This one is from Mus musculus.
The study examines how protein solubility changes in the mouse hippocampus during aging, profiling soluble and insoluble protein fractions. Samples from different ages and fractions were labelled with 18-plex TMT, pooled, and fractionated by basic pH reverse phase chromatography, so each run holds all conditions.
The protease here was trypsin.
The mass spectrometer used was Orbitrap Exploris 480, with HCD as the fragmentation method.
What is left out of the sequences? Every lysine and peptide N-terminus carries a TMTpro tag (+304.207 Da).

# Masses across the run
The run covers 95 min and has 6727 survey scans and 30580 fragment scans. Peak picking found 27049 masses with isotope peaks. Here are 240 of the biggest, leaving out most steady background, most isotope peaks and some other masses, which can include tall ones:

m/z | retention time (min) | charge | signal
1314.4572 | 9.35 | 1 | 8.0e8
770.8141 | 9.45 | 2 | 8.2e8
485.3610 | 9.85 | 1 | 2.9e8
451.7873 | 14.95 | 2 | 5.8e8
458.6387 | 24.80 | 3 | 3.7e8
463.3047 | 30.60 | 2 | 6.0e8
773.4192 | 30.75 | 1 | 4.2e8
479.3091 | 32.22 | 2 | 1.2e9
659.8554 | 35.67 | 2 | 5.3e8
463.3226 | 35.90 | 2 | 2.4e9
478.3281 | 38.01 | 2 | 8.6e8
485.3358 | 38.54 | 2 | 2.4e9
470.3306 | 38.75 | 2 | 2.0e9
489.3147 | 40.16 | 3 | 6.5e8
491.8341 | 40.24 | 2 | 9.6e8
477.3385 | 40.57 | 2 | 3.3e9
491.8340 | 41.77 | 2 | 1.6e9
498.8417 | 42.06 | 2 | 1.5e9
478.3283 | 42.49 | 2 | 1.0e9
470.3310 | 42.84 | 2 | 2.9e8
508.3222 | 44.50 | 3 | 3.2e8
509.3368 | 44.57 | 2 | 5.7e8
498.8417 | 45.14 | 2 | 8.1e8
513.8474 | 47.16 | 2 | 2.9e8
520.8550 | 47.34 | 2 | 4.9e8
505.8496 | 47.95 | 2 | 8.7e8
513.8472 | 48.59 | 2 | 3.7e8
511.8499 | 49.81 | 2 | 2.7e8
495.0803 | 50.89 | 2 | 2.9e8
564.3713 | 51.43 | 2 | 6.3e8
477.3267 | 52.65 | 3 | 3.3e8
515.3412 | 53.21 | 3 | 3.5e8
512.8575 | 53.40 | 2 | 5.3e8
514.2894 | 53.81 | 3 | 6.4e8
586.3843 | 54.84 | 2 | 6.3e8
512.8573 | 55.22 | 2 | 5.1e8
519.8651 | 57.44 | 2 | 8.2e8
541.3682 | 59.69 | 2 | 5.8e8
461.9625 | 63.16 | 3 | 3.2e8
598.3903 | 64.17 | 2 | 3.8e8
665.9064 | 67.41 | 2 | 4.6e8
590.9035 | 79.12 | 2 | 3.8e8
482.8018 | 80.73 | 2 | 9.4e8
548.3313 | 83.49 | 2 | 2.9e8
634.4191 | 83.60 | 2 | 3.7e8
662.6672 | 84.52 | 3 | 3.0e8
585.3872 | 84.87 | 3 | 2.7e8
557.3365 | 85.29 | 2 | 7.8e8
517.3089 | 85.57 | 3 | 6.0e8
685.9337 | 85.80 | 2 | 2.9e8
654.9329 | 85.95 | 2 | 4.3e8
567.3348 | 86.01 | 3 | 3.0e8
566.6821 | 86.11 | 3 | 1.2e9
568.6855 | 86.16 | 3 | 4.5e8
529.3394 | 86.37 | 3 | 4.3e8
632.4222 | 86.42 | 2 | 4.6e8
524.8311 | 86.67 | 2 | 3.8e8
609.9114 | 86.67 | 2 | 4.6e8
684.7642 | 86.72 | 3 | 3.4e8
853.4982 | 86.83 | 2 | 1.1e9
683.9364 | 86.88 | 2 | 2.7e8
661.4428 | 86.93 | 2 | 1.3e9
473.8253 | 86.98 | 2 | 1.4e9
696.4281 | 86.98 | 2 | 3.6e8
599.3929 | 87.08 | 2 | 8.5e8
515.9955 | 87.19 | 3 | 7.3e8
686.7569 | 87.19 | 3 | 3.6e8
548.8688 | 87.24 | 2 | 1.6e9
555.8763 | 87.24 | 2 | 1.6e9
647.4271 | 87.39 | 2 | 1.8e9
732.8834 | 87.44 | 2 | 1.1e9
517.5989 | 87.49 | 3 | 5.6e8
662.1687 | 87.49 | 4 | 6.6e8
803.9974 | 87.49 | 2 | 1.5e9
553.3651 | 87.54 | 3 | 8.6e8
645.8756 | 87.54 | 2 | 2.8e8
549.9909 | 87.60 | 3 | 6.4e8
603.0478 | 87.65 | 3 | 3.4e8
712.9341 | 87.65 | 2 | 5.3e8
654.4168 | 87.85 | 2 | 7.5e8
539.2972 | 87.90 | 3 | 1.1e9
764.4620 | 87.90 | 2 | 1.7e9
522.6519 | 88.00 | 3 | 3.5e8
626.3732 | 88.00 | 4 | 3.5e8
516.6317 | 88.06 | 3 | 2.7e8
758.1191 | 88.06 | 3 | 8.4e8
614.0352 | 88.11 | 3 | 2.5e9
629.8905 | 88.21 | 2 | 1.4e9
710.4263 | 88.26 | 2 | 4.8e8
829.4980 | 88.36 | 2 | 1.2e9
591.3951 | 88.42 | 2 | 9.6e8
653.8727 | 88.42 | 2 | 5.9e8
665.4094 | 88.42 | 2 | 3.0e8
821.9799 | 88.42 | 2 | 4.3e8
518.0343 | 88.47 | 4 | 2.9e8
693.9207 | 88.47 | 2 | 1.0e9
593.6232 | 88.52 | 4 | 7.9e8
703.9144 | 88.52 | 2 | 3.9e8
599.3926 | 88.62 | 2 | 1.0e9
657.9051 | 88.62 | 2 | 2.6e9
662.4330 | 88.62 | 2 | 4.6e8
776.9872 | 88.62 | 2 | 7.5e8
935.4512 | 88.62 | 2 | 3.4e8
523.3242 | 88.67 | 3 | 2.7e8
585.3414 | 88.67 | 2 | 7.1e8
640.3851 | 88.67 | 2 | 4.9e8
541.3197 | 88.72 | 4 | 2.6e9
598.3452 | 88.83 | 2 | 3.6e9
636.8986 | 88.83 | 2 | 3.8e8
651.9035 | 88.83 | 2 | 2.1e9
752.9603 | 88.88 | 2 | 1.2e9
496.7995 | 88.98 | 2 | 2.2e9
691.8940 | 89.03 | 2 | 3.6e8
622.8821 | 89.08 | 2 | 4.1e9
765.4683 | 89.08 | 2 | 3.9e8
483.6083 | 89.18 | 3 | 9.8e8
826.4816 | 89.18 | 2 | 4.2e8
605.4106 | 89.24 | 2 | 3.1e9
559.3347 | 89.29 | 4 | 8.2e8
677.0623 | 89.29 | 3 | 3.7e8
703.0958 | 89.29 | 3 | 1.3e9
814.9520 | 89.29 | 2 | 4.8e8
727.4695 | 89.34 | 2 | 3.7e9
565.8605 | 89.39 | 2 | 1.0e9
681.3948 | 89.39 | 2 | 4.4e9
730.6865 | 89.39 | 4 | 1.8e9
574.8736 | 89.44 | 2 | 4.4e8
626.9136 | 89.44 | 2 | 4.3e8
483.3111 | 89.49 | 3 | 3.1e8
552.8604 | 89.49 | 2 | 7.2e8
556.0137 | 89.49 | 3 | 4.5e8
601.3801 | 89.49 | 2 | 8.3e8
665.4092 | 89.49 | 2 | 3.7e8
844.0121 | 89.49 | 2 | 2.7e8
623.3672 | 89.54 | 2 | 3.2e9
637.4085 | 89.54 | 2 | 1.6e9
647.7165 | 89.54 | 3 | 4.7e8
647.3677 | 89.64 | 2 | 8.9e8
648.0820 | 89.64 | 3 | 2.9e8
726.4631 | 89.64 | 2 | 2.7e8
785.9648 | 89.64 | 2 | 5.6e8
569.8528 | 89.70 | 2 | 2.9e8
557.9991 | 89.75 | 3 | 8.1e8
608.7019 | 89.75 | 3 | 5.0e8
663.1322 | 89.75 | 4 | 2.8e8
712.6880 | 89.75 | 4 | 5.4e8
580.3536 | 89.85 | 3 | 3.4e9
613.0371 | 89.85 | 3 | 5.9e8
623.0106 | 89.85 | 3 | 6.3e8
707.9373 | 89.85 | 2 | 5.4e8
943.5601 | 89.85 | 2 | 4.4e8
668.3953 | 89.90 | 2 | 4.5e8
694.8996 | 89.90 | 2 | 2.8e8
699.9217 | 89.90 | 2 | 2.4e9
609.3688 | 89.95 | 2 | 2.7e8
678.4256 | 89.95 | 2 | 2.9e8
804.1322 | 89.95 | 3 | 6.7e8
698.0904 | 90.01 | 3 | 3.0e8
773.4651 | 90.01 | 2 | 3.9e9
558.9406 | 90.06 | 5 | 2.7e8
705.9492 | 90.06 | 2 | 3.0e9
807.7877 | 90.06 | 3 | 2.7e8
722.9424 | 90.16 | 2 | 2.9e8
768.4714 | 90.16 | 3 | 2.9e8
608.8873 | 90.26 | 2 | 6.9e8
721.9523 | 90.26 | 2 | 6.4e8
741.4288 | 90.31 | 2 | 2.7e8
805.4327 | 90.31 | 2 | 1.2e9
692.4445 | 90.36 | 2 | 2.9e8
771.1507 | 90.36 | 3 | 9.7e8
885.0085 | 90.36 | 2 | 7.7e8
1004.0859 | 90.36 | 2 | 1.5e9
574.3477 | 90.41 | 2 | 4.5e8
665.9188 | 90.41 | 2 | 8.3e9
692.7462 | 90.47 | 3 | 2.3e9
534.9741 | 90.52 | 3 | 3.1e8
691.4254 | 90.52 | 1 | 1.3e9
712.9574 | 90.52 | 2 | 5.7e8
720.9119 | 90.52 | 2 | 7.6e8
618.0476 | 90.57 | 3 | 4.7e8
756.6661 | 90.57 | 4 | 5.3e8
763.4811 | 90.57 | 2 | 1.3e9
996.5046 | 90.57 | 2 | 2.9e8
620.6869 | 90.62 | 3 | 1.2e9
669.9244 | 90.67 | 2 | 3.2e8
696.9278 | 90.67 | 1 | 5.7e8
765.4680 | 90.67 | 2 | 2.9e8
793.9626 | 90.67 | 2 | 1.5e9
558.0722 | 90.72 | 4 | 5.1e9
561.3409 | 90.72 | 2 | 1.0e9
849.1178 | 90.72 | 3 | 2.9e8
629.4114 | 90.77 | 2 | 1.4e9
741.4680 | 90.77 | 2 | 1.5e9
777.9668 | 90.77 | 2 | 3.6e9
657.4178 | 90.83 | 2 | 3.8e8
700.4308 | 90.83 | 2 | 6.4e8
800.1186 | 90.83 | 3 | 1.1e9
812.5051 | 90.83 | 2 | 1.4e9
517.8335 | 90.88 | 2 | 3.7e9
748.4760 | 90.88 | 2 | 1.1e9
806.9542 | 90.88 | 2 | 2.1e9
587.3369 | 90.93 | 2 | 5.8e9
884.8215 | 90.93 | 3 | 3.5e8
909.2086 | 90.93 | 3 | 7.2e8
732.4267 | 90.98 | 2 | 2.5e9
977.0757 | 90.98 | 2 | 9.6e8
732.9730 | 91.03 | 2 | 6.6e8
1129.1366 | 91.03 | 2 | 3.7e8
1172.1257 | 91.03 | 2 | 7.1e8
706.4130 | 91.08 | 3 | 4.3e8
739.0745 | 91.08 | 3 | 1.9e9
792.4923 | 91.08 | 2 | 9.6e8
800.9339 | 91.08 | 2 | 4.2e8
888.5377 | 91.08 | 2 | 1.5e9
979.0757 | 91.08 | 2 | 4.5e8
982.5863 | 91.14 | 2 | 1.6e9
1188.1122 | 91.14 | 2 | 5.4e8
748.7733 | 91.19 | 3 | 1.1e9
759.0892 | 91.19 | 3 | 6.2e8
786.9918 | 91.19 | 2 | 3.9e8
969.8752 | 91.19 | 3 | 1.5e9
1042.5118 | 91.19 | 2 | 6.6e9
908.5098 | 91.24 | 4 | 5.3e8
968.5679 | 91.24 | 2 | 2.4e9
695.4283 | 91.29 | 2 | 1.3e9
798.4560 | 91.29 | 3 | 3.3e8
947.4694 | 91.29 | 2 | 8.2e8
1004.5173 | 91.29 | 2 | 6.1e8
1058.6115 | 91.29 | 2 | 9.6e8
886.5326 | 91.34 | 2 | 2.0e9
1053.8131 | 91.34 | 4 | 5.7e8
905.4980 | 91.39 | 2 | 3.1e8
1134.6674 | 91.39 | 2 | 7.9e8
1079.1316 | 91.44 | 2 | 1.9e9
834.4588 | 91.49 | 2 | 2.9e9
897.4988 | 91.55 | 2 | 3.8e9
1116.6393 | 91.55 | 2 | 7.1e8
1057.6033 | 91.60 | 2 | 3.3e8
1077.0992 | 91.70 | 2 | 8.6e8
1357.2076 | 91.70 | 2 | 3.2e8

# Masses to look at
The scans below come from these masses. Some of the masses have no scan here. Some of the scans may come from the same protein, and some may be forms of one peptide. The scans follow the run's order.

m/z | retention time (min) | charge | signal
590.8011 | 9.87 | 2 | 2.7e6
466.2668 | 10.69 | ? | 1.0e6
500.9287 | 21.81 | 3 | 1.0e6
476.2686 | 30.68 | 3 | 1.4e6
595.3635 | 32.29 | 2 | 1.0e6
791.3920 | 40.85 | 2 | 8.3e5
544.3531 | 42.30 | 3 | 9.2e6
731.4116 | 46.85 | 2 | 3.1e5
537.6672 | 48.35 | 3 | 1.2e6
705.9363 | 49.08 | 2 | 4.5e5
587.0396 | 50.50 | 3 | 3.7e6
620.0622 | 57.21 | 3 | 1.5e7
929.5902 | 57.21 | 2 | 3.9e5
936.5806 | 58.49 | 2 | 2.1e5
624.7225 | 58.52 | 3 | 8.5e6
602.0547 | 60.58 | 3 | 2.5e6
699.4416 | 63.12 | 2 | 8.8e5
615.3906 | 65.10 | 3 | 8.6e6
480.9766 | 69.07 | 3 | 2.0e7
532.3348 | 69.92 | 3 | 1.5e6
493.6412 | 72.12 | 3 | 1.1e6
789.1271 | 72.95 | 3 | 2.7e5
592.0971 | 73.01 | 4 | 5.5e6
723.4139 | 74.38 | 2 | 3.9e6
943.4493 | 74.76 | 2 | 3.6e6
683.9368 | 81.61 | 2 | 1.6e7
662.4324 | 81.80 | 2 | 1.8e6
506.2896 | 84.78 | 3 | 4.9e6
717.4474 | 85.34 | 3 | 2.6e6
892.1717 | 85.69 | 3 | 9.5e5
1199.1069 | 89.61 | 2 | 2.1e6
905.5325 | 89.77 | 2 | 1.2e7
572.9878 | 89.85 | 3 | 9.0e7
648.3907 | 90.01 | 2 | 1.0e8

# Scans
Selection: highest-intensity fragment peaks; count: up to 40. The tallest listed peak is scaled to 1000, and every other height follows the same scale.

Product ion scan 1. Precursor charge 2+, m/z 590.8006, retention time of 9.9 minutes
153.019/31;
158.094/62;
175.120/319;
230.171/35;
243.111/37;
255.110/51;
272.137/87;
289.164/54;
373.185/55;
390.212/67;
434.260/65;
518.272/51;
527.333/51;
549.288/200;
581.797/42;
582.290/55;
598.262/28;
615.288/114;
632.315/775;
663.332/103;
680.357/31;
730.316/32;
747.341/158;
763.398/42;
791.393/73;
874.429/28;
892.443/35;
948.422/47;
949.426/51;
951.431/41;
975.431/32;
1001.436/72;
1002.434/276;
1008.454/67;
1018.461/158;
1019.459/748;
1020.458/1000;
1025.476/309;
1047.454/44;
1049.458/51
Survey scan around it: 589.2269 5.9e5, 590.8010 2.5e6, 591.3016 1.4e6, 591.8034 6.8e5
Fragment assignments: 175.120: y1, 289.164: y2, 390.212: y3, 518.272: y4, 632.315: y5, 747.341: y6, 434.260: b1, 549.288: b2, 663.332: b3, 791.393: b4, 892.443: b5, 158.094: y1-NH3, 272.137: y2-NH3, 373.185: y3-NH3, 615.288: y5-NH3, 730.316: y6-NH3, 874.429: b5-H2O, 763.398: a4, 581.797: precursor-H2O(2+), 582.290: precursor-NH3(2+), 243.111: NQ internal
Ranking:
#1 EDNQTNR | 0.99
Protein: Guanine nucleotide-binding protein G(s) subunit alpha isoforms XLas (Gnas, Q6R0H7)

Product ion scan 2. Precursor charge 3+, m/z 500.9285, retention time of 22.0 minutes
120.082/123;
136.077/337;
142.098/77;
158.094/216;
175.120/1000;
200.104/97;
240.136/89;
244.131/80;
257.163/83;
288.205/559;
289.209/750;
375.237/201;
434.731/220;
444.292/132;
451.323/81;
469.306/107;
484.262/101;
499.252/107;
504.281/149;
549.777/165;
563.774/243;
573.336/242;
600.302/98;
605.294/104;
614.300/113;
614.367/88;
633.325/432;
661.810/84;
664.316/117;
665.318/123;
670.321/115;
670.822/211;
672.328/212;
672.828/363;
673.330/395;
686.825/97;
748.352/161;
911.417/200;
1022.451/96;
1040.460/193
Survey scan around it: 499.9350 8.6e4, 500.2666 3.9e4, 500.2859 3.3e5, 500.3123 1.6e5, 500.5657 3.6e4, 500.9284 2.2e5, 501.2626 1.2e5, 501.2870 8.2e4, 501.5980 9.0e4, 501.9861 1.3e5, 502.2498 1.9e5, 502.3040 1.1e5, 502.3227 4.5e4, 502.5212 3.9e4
Fragment assignments: 175.120: y1, 375.237: y3, 504.281: y4, 633.325: y5, 748.352: y6, 911.417: y7, 1040.460: y8, 434.731: b4(2+), 499.252: b5(2+), 563.774: b6(2+), 614.300: b7(2+), 158.094: y1-NH3, 257.163: y2-NH3, 244.131: y4-NH3(2+), 1022.451: y8-H2O, 573.336: b2-NH3, 605.294: b7-H2O(2+), 136.077: imm Y
Ranking:
#1 REYDEETVR | 0.99
Protein: NAD kinase 2, mitochondrial (Nadk2, Q8C5H8)

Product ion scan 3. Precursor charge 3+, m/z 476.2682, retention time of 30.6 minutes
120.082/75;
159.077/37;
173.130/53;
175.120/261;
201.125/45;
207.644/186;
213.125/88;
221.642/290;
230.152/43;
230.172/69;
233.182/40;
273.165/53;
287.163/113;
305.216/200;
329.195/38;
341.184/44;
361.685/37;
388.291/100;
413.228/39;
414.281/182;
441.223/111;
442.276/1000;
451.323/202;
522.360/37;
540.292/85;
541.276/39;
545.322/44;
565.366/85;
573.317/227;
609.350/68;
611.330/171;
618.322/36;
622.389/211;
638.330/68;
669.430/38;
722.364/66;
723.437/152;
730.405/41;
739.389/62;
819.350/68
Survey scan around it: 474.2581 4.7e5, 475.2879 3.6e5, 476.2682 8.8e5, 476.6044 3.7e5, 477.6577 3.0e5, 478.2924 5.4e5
Fragment assignments: 451.323: y1, 565.366: y2, 622.389: y3, 723.437: y4, 442.276: b1, 221.642: b1(2+), 573.317: b2, 287.163: b2(2+), 414.281: a1, 545.322: a2, 159.077: TG internal, 305.216: intact tag
Ranking:
#1 HMMTGNK | 0.99
Protein: Choline O-acetyltransferase (Chat, Q03059)

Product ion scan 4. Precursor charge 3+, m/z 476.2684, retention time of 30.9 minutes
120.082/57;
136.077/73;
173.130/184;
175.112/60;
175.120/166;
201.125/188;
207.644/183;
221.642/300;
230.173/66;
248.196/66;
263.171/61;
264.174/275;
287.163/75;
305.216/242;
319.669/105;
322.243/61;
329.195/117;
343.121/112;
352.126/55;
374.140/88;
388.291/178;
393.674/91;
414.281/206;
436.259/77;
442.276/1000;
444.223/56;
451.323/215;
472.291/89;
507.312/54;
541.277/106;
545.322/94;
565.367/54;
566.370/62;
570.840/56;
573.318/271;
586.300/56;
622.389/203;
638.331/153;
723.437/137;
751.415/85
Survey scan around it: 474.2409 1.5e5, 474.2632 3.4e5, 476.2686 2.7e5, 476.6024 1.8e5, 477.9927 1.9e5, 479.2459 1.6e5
The same precursor as scan 3 and at about the same time. The peaks in common include scan 3's b1, b1(2+), b2, b2(2+), y1, y2, y3 and y4.
Fragment assignments: 451.323: y1, 565.367: y2, 622.389: y3, 723.437: y4, 442.276: b1, 221.642: b1(2+), 573.318: b2, 287.163: b2(2+), 414.281: a1, 545.322: a2, 305.216: intact tag
Ranking:
#1 HMMTGNK | 0.99
Protein: Choline O-acetyltransferase (Chat, Q03059)

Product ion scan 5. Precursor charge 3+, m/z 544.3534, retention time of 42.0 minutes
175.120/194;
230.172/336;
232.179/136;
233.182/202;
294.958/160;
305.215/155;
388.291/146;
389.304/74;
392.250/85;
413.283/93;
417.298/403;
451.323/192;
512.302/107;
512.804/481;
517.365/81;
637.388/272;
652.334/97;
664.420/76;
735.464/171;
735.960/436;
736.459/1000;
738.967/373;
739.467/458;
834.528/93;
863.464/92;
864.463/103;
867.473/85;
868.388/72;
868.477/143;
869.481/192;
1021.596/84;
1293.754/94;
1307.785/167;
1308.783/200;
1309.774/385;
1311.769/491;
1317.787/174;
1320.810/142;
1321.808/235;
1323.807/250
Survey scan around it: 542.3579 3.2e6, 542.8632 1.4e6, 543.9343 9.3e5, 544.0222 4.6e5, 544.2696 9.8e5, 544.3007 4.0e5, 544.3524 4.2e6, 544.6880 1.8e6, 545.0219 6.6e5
Fragment assignments: 451.323: y1, 637.388: y3, 736.459: y4, 392.250: b1, 305.215: intact tag
Ranking:
#1 SKAVGEK | 0.90
Protein: NADH dehydrogenase [ubiquinone] 1 alpha subcomplex subunit 9, mitochondrial (Ndufa9, Q9DC69)

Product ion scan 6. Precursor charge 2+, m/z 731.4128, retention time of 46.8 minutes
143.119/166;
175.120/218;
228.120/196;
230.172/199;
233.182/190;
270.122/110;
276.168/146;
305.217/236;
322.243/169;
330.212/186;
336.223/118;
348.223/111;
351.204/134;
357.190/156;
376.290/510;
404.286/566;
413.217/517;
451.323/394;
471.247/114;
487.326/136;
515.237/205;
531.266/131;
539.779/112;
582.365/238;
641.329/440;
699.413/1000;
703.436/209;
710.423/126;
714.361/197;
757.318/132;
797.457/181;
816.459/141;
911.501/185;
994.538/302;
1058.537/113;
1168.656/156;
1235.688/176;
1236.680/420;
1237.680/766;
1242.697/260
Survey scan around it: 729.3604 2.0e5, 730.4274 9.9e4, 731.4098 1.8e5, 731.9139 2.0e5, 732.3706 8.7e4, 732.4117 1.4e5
Fragment assignments: 451.323: y1, 582.365: y2, 710.423: y3, 797.457: y4, 911.501: y5, 1058.537: y6, 404.286: b1, 994.538: y6-CH4SO, 487.326: b2-CH4SO, 816.459: b5-CH4SO, 376.290: a1, 699.413: precursor-CH4SO(2+), 305.217: intact tag
Ranking:
#1 VM(ox)NSQMK | 0.99
Protein: Charged multivesicular body protein 2b (Chmp2b, Q8BJF9)

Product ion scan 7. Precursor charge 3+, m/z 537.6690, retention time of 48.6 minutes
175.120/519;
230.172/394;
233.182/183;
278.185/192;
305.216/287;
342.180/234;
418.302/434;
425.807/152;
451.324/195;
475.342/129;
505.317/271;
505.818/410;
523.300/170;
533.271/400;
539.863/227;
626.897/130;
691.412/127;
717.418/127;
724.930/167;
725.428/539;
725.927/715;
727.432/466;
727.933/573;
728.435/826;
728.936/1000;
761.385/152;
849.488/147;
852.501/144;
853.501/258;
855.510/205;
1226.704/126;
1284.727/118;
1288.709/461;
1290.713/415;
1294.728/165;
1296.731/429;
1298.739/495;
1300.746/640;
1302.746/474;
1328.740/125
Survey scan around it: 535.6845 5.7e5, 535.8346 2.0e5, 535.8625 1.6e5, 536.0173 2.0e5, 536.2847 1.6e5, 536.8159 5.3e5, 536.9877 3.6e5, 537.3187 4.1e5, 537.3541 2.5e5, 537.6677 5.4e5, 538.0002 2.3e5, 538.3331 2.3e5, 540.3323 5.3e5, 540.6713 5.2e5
Fragment assignments: 175.120: y1, 533.271: y5, 761.385: y7, 418.302: b1, 425.807: b2(2+), 475.342: b3(2+), 539.863: b4(2+), 626.897: b6(2+), 342.180: y3-NH3, 305.216: intact tag
Ranking:
#1 LKVESSPSR | 0.99
Protein: Receptor-type tyrosine-protein phosphatase-like N (Ptprn, Q60673)

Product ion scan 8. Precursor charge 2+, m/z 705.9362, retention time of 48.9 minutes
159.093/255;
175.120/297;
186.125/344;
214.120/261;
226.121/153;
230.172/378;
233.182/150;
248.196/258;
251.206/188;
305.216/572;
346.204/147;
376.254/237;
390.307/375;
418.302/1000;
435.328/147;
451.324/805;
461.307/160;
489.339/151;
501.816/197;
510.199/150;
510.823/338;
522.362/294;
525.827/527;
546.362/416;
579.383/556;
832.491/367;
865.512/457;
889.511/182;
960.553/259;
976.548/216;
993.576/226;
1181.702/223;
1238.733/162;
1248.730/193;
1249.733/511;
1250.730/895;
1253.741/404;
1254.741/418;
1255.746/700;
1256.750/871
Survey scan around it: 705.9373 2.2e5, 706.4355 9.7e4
Fragment assignments: 451.324: y1, 522.362: y2, 579.383: y3, 865.512: y6, 993.576: y7, 418.302: b1, 546.362: b2, 832.491: b5, 889.511: b6, 960.553: b7, 976.548: y7-NH3, 390.307: a1, 305.216: intact tag
Ranking:
#1 LQGTQGAK | 0.95
Protein: Serine/threonine-protein phosphatase 2A 56 kDa regulatory subunit beta isoform (Ppp2r5b, Q6PD28)

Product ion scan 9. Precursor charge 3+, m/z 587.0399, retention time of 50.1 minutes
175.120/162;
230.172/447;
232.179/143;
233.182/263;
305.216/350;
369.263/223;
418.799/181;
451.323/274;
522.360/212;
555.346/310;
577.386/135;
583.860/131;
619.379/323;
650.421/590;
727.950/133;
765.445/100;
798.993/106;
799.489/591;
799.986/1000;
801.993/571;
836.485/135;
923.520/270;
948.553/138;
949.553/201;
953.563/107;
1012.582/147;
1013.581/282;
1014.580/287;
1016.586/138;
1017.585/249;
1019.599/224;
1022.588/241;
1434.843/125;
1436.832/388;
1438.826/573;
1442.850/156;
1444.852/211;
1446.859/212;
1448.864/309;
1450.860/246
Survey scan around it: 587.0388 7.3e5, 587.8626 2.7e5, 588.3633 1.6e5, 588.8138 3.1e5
Fragment assignments: 451.323: y1, 522.360: y2, 650.421: y4, 765.445: y5, 836.485: y6, 923.520: y7, 1022.588: y8, 369.263: b1(2+), 418.799: b2(2+), 555.346: b5(2+), 583.860: b6(2+), 619.379: b7(2+), 305.216: intact tag
Ranking:
#1 KVSADGAAK | 0.99
Protein: Non-histone chromosomal protein HMG-14 (Hmgn1, P18608)

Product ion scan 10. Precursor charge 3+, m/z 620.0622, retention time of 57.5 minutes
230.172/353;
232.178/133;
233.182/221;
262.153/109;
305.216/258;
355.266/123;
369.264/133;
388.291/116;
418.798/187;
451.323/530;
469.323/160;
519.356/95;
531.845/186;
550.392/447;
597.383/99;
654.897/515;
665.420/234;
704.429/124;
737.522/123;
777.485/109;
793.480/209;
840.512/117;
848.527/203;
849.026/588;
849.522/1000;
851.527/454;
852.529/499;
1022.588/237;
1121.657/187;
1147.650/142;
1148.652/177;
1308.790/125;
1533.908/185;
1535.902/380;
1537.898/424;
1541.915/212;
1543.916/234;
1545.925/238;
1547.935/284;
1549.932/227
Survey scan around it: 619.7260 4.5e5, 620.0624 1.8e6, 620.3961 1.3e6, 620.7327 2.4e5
Fragment assignments: 451.323: y1, 550.392: y2, 665.420: y3, 793.480: y4, 1022.588: y6, 1121.657: y7, 737.522: b1, 369.264: b1(2+), 418.798: b2(2+), 469.323: b3(2+), 597.383: b5(2+), 1308.790: b6, 654.897: b6(2+), 704.429: b7(2+), 305.216: intact tag
Ranking:
#1 KVTQQDVK | 0.99
Protein: Radixin (Rdx, P26043)

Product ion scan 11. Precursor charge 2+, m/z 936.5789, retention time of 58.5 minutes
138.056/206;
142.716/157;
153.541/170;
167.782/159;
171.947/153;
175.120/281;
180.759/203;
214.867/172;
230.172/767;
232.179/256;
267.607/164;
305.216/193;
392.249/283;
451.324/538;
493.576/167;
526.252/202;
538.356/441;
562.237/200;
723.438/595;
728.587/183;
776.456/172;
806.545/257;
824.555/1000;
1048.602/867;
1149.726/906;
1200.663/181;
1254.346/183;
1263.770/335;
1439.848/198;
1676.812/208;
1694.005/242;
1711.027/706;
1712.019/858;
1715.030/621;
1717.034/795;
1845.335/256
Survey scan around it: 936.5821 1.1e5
Fragment assignments: 451.324: y1, 538.356: y2, 723.438: y4, 1048.602: y7, 392.249: b1, 824.555: b2, 1149.726: b5, 1263.770: b6, 806.545: b2-H2O, 305.216: intact tag
Ranking:
#1 SKPLDNASK | 0.99
Protein: Syntaxin-binding protein 3 (Stxbp3, Q60770)

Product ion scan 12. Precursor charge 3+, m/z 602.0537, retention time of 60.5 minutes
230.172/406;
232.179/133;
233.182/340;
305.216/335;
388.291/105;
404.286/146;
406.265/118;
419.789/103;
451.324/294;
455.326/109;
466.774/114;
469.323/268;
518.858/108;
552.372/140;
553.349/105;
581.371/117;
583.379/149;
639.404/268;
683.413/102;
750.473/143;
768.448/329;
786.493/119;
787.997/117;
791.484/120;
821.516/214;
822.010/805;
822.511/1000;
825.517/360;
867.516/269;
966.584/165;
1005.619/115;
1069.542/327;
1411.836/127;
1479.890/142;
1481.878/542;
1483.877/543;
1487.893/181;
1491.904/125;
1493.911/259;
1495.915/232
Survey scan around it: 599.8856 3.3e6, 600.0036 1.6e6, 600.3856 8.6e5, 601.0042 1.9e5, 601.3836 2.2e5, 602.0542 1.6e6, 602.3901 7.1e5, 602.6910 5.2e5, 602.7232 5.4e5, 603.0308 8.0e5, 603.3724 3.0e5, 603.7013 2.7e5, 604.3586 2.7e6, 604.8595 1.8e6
Fragment assignments: 451.324: y1, 552.372: y2, 639.404: y3, 768.448: y4, 867.516: y5, 966.584: y6, 406.265: b1, 419.789: b2(2+), 469.323: b3(2+), 518.858: b4(2+), 583.379: b5(2+), 305.216: intact tag
Ranking:
#1 TKVVESTK | 0.99
Protein: Spectrin beta chain, erythrocytic (Sptb, P15508)

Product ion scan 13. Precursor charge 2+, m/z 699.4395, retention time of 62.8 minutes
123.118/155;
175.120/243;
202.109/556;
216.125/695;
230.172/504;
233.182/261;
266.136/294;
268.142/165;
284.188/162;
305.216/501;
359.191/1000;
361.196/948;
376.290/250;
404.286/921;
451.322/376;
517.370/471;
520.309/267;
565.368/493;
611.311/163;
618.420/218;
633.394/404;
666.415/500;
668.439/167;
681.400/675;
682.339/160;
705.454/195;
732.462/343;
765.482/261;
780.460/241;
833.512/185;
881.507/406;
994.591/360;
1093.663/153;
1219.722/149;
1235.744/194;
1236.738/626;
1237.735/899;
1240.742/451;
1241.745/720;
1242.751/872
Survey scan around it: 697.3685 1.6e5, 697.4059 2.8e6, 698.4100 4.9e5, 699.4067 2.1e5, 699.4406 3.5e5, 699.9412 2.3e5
Fragment assignments: 451.322: y1, 565.368: y3, 780.460: y5, 881.507: y6, 994.591: y7, 404.286: b1, 517.370: b2, 618.420: b3, 705.454: b4, 833.512: b5, 376.290: a1, 305.216: intact tag
Ranking:
#1 VITSQGGK | 0.99
Protein: Myocyte-specific enhancer factor 2D (Mef2d, Q63943)
Probably co-isolated: SQLVSQK, charge 2, m/z 699.44; its peaks: 520.309: b2, 633.394: b3, 666.415: y3, 732.462: b4, 765.482: y4

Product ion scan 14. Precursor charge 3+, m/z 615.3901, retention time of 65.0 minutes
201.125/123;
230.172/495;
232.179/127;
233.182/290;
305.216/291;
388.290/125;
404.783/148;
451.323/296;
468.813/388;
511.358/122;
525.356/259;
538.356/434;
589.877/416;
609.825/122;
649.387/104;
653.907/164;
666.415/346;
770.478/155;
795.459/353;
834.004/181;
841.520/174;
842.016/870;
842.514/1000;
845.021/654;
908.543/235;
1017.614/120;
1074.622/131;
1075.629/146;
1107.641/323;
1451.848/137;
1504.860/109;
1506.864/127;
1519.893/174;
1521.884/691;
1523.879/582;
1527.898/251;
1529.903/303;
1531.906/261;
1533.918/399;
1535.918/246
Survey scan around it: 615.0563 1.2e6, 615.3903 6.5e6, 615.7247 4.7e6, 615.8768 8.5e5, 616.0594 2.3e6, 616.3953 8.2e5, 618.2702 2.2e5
Fragment assignments: 451.323: y1, 538.356: y2, 666.415: y3, 795.459: y4, 908.543: y5, 1107.641: y7, 404.783: b2(2+), 468.813: b3(2+), 525.356: b4(2+), 589.877: b5(2+), 653.907: b6(2+), 649.387: y3-NH3, 305.216: intact tag
Ranking:
#1 KAQLEQSK | 0.99
Protein: Spectrin beta chain, erythrocytic (Sptb, P15508)

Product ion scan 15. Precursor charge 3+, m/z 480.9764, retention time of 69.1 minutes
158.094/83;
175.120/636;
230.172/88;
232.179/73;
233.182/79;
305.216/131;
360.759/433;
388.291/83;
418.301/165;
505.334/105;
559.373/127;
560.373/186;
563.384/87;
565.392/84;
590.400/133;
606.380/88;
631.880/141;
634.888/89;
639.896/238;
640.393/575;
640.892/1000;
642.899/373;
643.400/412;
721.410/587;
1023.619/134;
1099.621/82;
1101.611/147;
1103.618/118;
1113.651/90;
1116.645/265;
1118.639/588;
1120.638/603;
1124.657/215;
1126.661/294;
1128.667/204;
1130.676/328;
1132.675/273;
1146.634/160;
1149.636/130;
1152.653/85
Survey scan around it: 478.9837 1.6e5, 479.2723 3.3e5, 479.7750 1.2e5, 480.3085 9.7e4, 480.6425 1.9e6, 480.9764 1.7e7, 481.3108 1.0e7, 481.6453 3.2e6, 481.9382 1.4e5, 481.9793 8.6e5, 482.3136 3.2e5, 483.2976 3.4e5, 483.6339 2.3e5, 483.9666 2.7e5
Fragment assignments: 175.120: y1, 360.759: y3(2+), 1023.619: y6, 418.301: b1, 505.334: b2, 606.380: b3, 721.410: b4, 158.094: y1-NH3, 590.400: y2-NH3, 305.216: intact tag
Ranking:
#1 LSTDLKR | 0.75
#2 LSTDIKR | 0.20
Protein: Arf-GAP with GTPase, ANK repeat and PH domain-containing protein 3 (Agap3, Q8VHH5) (or a close relative)

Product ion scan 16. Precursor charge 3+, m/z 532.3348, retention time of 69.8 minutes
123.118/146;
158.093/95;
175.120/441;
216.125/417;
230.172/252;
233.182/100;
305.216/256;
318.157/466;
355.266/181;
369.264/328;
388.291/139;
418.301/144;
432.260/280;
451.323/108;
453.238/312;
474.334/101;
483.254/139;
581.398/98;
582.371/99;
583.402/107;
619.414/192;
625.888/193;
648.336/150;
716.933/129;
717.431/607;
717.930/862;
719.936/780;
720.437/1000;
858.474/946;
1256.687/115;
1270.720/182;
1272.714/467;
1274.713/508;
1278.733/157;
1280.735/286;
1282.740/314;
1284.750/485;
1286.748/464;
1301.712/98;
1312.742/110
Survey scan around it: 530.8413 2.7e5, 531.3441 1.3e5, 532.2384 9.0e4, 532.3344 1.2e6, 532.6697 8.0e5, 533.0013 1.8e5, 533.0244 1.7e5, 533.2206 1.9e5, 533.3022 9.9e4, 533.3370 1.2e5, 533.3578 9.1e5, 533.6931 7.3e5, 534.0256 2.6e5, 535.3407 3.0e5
Fragment assignments: 175.120: y1, 432.260: y4, 648.336: y6, 858.474: y8, 369.264: b1(2+), 474.334: b3(2+), 582.371: b5(2+), 625.888: b6(2+), 158.093: y1-NH3, 305.216: intact tag
Ranking:
#1 KPLSESLGR | 0.99
Protein: Exosome complex component RRP4 (Exosc2, Q8VBV3)

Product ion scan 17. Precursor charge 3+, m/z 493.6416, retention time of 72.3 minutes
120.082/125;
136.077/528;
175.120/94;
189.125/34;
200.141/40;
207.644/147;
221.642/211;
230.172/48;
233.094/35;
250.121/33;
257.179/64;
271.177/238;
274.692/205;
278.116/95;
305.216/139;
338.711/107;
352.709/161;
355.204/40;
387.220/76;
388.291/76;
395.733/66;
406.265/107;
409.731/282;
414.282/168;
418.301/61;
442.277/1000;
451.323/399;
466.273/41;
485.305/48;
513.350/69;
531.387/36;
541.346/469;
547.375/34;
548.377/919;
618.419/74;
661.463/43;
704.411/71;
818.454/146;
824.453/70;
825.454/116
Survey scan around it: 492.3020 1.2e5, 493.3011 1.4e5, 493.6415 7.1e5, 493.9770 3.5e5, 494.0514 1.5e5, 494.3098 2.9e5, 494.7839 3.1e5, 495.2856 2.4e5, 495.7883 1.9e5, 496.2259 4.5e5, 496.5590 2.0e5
Fragment assignments: 451.323: y1, 548.377: y2, 274.692: y2(2+), 661.463: y3, 442.277: b1, 221.642: b1(2+), 541.346: b2, 271.177: b2(2+), 704.411: b3, 352.709: b3(2+), 818.454: b4, 409.731: b4(2+), 466.273: b5(2+), 414.282: a1, 513.350: a2, 250.121: YN-CO internal, 278.116: YN internal, 136.077: imm Y, 305.216: intact tag
Ranking:
#1 HVYNLPK | 0.99
Protein: Transmembrane protein 209 (Tmem209, Q8BRG8)

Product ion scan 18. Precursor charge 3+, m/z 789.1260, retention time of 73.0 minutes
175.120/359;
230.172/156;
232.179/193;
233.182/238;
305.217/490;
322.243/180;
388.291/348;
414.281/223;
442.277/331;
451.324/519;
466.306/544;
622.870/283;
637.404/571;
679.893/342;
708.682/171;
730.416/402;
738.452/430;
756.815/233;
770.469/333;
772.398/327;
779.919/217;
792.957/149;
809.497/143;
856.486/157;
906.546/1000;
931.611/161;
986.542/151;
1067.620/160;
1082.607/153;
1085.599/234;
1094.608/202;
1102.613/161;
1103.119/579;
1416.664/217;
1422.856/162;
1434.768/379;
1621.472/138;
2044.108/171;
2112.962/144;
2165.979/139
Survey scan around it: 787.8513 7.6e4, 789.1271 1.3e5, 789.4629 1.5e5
Fragment assignments: 451.324: y1, 637.404: y2, 738.452: y3, 809.497: y4, 906.546: y5, 1434.768: y10, 442.277: b1, 931.611: b3, 466.306: b3(2+), 622.870: b6(2+), 679.893: b7(2+), 730.416: b8(2+), 414.281: a1, 305.217: intact tag
Ranking:
#1 HGKPTDNTPATWK | 0.99
Protein: H/ACA ribonucleoprotein complex subunit DKC1 (Dkc1, Q9ESX5)

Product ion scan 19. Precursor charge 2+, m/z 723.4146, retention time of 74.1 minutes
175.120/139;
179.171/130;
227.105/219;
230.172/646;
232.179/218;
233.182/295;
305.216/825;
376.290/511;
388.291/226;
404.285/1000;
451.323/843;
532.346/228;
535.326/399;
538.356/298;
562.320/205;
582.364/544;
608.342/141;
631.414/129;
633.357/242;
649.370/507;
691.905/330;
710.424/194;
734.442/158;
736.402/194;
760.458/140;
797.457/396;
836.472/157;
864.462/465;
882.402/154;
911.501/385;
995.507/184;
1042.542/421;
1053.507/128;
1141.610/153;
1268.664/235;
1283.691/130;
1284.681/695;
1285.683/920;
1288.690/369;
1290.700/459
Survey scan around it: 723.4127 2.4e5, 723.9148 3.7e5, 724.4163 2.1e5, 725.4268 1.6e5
Compared with scan 6, the neutral mass is about 16.00 Da lighter. Recurring here: scan 6's b1, y1, y2, y3, y4 and y5. Shifted by that mass: scan 6's y6 to 1042.542.
Fragment assignments: 451.323: y1, 582.364: y2, 710.424: y3, 797.457: y4, 911.501: y5, 1042.542: y6, 404.285: b1, 535.326: b2, 649.370: b3, 736.402: b4, 864.462: b5, 995.507: b6, 376.290: a1, 836.472: a5, 305.216: intact tag
Ranking:
#1 VMNSQMK | 0.99
Protein: Charged multivesicular body protein 2b (Chmp2b, Q8BJF9)

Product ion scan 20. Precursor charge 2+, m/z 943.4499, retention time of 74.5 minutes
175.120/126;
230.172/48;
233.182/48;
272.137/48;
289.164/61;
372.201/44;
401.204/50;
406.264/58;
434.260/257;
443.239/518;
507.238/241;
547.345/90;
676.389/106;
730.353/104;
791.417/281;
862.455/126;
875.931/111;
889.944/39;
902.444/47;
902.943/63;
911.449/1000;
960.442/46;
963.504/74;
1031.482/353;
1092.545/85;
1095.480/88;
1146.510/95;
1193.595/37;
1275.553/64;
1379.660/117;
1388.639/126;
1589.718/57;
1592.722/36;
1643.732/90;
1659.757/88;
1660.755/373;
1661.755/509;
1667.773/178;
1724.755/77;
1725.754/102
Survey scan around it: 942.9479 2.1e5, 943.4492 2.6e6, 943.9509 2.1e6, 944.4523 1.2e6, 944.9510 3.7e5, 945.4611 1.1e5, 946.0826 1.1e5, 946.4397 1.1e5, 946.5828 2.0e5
Fragment assignments: 175.120: y1, 289.164: y2, 507.238: y4, 1095.480: y10, 434.260: b1, 547.345: b2, 676.389: b3, 791.417: b4, 862.455: b5, 963.504: b6, 1092.545: b7, 1193.595: b8, 1379.660: b10, 272.137: y2-NH3, 372.201: y3-CH4SO, 443.239: y4-CH4SO, 730.353: y7-CH4SO, 960.442: y9-CH4SO, 1031.482: y10-CH4SO, 1146.510: y11-CH4SO, 1275.553: y12-CH4SO, 1388.639: y13-CH4SO, 406.264: a1, 911.449: precursor-CH4SO(2+)
Ranking:
#1 ELEDATETADAM(ox)NR | 0.99
Protein: Myosin-9 (Myh9, Q8VDD5)

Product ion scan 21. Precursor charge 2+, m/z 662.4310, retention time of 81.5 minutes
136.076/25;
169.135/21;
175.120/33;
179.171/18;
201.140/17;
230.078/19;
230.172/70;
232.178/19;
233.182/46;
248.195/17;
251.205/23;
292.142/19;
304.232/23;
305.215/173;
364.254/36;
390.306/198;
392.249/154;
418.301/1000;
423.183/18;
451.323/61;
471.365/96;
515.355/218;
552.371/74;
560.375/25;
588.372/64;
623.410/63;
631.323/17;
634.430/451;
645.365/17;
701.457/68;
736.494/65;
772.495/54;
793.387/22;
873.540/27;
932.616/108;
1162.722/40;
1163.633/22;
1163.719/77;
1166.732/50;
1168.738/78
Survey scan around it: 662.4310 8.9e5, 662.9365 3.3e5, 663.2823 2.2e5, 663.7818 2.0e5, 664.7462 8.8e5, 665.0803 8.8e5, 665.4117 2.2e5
Fragment assignments: 451.323: y1, 552.371: y2, 623.410: y3, 736.494: y4, 932.616: y6, 392.249: b1, 588.372: b3, 701.457: b4, 772.495: b5, 873.540: b6, 364.254: a1, 560.375: a3, 305.215: intact tag
Ranking:
#1 SPVLATK | 0.98
Protein: Solute carrier family 26 member 6 (Slc26a6, Q8CIW6)

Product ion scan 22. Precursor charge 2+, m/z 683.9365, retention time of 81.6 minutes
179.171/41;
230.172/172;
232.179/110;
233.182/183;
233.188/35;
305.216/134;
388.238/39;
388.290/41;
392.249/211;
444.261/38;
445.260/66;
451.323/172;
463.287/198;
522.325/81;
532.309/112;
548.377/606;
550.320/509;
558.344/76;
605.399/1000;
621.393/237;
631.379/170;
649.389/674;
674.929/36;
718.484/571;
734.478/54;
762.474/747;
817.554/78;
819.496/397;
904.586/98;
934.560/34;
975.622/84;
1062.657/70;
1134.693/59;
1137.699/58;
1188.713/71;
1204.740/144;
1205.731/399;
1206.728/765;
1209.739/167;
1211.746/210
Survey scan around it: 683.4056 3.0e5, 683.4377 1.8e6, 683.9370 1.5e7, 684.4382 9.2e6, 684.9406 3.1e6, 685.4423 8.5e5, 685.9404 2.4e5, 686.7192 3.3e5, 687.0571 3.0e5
Fragment assignments: 451.323: y1, 548.377: y2, 605.399: y3, 718.484: y4, 817.554: y5, 904.586: y6, 975.622: y7, 392.249: b1, 463.287: b2, 550.320: b3, 649.389: b4, 762.474: b5, 819.496: b6, 532.309: b3-H2O, 631.379: b4-H2O, 522.325: a3, 621.393: a4, 734.478: a5, 674.929: precursor-H2O(2+), 305.216: intact tag
Ranking:
#1 SASVLGPK | 0.99
Protein: Voltage-dependent P/Q-type calcium channel subunit alpha-1A (Cacna1a, P97445)

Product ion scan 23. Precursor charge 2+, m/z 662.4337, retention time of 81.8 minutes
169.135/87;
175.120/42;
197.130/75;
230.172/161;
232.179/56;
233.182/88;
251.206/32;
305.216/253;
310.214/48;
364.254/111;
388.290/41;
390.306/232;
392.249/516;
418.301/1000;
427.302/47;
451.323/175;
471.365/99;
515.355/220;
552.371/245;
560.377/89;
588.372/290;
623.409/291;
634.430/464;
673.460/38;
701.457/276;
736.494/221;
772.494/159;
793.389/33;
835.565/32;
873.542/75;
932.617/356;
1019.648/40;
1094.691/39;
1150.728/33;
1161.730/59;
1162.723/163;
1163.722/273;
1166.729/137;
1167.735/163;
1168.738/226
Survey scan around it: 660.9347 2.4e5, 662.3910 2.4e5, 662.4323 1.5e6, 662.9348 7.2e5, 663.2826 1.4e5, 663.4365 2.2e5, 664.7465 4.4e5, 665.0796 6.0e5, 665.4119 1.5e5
The same precursor as scan 21 and at about the same time. Shared peaks include scan 21's b4, b5, b6, y1, y2, y3, y4 and y6.
Fragment assignments: 451.323: y1, 552.371: y2, 623.409: y3, 736.494: y4, 835.565: y5, 932.617: y6, 392.249: b1, 588.372: b3, 701.457: b4, 772.494: b5, 873.542: b6, 364.254: a1, 560.377: a3, 673.460: a4, 169.135: PV-CO internal, 197.130: PV internal, 310.214: PVL internal, 305.216: intact tag
Ranking:
#1 SPVLATK | 0.99
Protein: Solute carrier family 26 member 6 (Slc26a6, Q8CIW6)

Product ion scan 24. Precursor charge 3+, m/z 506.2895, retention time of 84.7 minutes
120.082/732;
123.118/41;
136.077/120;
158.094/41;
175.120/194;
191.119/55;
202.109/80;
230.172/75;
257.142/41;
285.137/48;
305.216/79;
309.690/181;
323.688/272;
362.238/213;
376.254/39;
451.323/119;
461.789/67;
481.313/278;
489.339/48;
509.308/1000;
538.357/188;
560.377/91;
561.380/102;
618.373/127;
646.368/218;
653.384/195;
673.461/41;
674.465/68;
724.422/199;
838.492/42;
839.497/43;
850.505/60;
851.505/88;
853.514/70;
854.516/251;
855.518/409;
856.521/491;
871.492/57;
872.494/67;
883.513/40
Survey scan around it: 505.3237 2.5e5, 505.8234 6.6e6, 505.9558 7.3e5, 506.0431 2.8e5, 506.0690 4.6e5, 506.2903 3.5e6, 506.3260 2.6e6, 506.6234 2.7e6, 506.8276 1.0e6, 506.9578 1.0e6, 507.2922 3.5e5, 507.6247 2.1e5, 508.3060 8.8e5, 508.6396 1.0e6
Fragment assignments: 451.323: y1, 538.357: y2, 653.384: y3, 724.422: y4, 871.492: y5, 362.238: b1, 509.308: b2, 646.368: b3, 323.688: b3(2+), 481.313: a2, 618.373: a3, 257.142: FH-CO internal, 285.137: FH internal, 120.082: imm F, 305.216: intact tag
Ranking:
#1 GFHFADSK | 0.99
Protein: Proline-rich coiled-coil 2B (Prrc2b, F8WHT3)

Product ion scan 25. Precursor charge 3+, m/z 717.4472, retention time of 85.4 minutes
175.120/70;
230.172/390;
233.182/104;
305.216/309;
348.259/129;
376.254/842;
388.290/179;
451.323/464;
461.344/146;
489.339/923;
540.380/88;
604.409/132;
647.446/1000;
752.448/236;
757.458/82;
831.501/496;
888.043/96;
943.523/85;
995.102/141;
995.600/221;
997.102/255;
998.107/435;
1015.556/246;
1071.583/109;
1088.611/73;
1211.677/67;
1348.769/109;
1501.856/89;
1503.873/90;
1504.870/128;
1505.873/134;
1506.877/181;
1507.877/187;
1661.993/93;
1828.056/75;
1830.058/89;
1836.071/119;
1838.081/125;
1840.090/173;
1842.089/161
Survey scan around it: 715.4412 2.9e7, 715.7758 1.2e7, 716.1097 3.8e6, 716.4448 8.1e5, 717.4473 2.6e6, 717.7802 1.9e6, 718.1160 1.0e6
Fragment assignments: 451.323: y1, 647.446: y3, 540.380: y4(2+), 604.409: y6(2+), 1661.993: y11, 831.501: y11(2+), 888.043: y12(2+), 376.254: b1, 489.339: b2, 757.458: b5, 943.523: b7, 1071.583: b9, 752.448: b10(2+), 348.259: a1, 461.344: a2, 305.216: intact tag
Ranking:
#1 ALPGNGEGAKPVK | 0.99
Protein: Transmembrane protein 119 (Tmem119, Q8R138)

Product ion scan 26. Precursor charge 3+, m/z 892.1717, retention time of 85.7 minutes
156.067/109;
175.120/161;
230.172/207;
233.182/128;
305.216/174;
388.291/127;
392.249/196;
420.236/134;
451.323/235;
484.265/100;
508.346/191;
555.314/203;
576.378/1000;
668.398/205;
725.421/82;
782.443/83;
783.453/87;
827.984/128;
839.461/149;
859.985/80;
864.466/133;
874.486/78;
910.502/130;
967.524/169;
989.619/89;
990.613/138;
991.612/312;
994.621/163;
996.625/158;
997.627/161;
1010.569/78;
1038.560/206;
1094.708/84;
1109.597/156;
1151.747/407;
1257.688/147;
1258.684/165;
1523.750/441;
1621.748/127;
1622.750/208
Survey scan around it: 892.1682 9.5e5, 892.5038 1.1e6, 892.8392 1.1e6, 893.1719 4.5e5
Fragment assignments: 451.323: y1, 1151.747: y5, 576.378: y5(2+), 783.453: y11(2+), 392.249: b1, 555.314: b2, 668.398: b3, 725.421: b4, 782.443: b5, 839.461: b6, 910.502: b7, 967.524: b8, 1038.560: b9, 1109.597: b10, 1523.750: b16, 874.486: y14-NH3(2+), 1010.569: a9, 305.216: intact tag
Ranking:
#1 SYLGGGAGAAGGGGADPGNKK | 0.99
Protein: Transcriptional repressor protein YY1 (Yy1, Q00899)

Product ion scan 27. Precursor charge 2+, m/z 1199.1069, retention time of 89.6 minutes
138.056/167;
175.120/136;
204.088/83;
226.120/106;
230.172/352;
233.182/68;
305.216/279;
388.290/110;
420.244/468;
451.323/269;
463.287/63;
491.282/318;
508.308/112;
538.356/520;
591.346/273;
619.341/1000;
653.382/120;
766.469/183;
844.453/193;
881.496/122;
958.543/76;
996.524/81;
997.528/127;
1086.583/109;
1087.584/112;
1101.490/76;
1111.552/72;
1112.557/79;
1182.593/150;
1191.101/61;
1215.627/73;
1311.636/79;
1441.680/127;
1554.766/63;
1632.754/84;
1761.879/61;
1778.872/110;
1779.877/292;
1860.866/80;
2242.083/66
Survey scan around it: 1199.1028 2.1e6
Fragment assignments: 451.323: y1, 538.356: y2, 653.382: y3, 766.469: y4, 881.496: y5, 996.524: y6, 1111.552: y7, 1182.593: y8, 1311.636: y9, 1778.872: y13, 420.244: b1, 491.282: b2, 619.341: b3, 844.453: b5, 1086.583: b7, 1215.627: b8, 463.287: a2, 591.346: a3, 226.120: QP internal, 305.216: intact tag, 1087.584: b7 isotope, 1112.557: y7 isotope
Ranking:
#1 DAQPQLEEADDDLDSK | 0.99
Protein: Rho GDP-dissociation inhibitor 2 (Arhgdib, Q61599)

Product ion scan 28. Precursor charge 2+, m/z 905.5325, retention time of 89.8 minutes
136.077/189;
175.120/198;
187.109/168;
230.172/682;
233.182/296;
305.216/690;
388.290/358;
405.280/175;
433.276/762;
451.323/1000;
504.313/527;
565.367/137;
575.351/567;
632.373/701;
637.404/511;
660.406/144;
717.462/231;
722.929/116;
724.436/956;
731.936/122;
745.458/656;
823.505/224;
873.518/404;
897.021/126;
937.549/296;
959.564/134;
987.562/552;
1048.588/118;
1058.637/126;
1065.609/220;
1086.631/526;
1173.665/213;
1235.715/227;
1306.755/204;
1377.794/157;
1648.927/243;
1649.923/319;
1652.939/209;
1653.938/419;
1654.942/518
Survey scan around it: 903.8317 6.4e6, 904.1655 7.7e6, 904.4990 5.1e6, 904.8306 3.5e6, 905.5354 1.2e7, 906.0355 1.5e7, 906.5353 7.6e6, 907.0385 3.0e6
Fragment assignments: 451.323: y1, 637.404: y2, 724.436: y3, 823.505: y4, 937.549: y5, 1065.609: y6, 1235.715: y8, 1306.755: y9, 1377.794: y10, 433.276: b1, 504.313: b2, 575.351: b3, 632.373: b4, 745.458: b5, 873.518: b6, 987.562: b7, 1086.631: b8, 1173.665: b9, 1048.588: y6-NH3, 405.280: a1, 717.462: a5, 959.564: a7, 1058.637: a8, 897.021: precursor-NH3(2+), 187.109: VS internal, 305.216: intact tag
Ranking:
#1 QAAGIQNVSWK | 0.99
Protein: Ubiquinone biosynthesis monooxygenase COQ6, mitochondrial (Coq6, Q8R1S0)

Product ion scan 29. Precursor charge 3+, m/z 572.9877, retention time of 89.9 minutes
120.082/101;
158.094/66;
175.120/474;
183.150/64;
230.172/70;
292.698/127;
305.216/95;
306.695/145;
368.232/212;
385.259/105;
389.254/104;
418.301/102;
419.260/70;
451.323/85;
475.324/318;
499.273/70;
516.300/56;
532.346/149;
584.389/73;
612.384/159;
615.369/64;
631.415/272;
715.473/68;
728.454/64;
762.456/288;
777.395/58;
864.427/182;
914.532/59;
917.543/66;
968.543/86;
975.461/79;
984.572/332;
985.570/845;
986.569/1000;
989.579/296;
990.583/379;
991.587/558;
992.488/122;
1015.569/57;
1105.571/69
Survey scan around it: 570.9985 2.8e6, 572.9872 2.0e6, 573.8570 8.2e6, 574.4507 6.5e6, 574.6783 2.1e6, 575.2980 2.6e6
Fragment assignments: 175.120: y1, 389.254: y3, 777.395: y6, 864.427: y7, 992.488: y8, 1105.571: y9, 418.301: b1, 475.324: b2, 612.384: b3, 306.695: b3(2+), 158.094: y1-NH3, 975.461: y8-NH3, 584.389: a3, 305.216: intact tag
Ranking:
#1 LGHLQSSWDTLR | 0.99
Protein: Spectrin beta chain, erythrocytic (Sptb, P15508)

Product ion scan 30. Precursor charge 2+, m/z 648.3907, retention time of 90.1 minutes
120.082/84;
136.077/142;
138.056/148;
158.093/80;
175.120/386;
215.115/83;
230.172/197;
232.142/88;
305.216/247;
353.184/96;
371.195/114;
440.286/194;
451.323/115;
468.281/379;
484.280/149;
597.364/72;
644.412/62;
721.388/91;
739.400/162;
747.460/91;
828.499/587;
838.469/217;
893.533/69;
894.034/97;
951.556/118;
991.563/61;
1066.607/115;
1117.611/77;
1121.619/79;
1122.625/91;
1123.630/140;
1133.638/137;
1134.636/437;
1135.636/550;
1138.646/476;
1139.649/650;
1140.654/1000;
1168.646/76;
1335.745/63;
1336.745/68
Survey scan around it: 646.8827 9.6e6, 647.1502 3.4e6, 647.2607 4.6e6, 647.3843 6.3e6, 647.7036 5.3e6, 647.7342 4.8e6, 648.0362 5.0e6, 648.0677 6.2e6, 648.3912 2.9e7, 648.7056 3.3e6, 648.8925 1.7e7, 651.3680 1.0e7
Fragment assignments: 175.120: y1, 232.142: y2, 644.412: y6, 828.499: y8, 468.281: b1, 739.400: b4, 838.469: b5, 951.556: b6, 158.093: y1-NH3, 215.115: y2-NH3, 721.388: b4-H2O, 440.286: a1, 371.195: PSSV internal, 484.280: PSSVL internal, 597.364: PSSVLL internal, 136.077: imm Y, 305.216: intact tag
Ranking:
#1 YPSSVLLGR | 0.99
Protein: Reticulon-3 (Rtn3, Q9ES97)

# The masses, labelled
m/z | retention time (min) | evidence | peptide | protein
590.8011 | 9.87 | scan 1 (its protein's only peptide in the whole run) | EDNQTNR | Gnas (rests on one peptide)
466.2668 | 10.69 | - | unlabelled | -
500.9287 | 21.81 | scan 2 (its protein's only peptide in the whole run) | REYDEETVR | Nadk2 (rests on one peptide)
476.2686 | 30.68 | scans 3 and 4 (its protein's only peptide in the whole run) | HMMTGNK | Chat (rests on one peptide)
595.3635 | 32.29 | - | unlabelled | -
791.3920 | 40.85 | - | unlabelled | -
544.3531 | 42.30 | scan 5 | SKAVGEK | Ndufa9
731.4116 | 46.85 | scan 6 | VM(ox)NSQMK | Chmp2b
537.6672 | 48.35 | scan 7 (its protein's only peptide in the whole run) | LKVESSPSR | Ptprn (rests on one peptide)
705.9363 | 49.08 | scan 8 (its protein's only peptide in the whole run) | LQGTQGAK | Ppp2r5b (rests on one peptide)
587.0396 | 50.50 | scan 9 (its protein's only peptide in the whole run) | KVSADGAAK | Hmgn1 (rests on one peptide)
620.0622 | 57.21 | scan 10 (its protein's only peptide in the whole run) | KVTQQDVK | Rdx (rests on one peptide)
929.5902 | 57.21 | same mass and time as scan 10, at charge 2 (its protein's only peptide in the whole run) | KVTQQDVK | Rdx (rests on one peptide)
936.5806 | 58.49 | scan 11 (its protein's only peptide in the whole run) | SKPLDNASK | Stxbp3 (rests on one peptide)
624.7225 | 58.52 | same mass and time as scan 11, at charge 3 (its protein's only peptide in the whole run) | SKPLDNASK | Stxbp3 (rests on one peptide)
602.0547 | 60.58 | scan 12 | TKVVESTK | Sptb
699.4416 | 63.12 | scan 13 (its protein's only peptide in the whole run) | VITSQGGK | Mef2d (rests on one peptide)
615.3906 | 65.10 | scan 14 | KAQLEQSK | Sptb
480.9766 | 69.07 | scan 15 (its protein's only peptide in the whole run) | LSTDLKR (I or L uncertain) | Agap3 (or a close relative) (rests on one peptide)
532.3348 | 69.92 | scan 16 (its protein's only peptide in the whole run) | KPLSESLGR | Exosc2 (rests on one peptide)
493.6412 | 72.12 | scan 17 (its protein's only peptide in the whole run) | HVYNLPK | Tmem209 (rests on one peptide)
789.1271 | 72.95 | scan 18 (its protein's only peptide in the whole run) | HGKPTDNTPATWK | Dkc1 (rests on one peptide)
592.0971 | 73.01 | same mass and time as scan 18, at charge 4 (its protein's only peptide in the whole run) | HGKPTDNTPATWK | Dkc1 (rests on one peptide)
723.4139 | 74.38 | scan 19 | VMNSQMK | Chmp2b
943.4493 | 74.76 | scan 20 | ELEDATETADAM(ox)NR | Myh9
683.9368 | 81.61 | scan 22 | SASVLGPK | Cacna1a
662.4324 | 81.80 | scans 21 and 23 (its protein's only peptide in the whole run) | SPVLATK | Slc26a6 (rests on one peptide)
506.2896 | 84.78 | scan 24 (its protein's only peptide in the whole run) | GFHFADSK | Prrc2b (rests on one peptide)
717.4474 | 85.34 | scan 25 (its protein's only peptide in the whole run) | ALPGNGEGAKPVK | Tmem119 (rests on one peptide)
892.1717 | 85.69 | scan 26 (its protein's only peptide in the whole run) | SYLGGGAGAAGGGGADPGNKK | Yy1 (rests on one peptide)
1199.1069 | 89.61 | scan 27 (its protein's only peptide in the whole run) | DAQPQLEEADDDLDSK | Arhgdib (rests on one peptide)
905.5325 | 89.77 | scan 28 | QAAGIQNVSWK | Coq6
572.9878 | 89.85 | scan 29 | LGHLQSSWDTLR | Sptb
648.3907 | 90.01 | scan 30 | YPSSVLLGR | Rtn3

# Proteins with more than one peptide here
- Scans 12, 14 and 29: 3 peptides of Spectrin beta chain, erythrocytic (Sptb, P15508). These scans cover residues 622-629, 966-973 and 1551-1562 of its 2128 residues.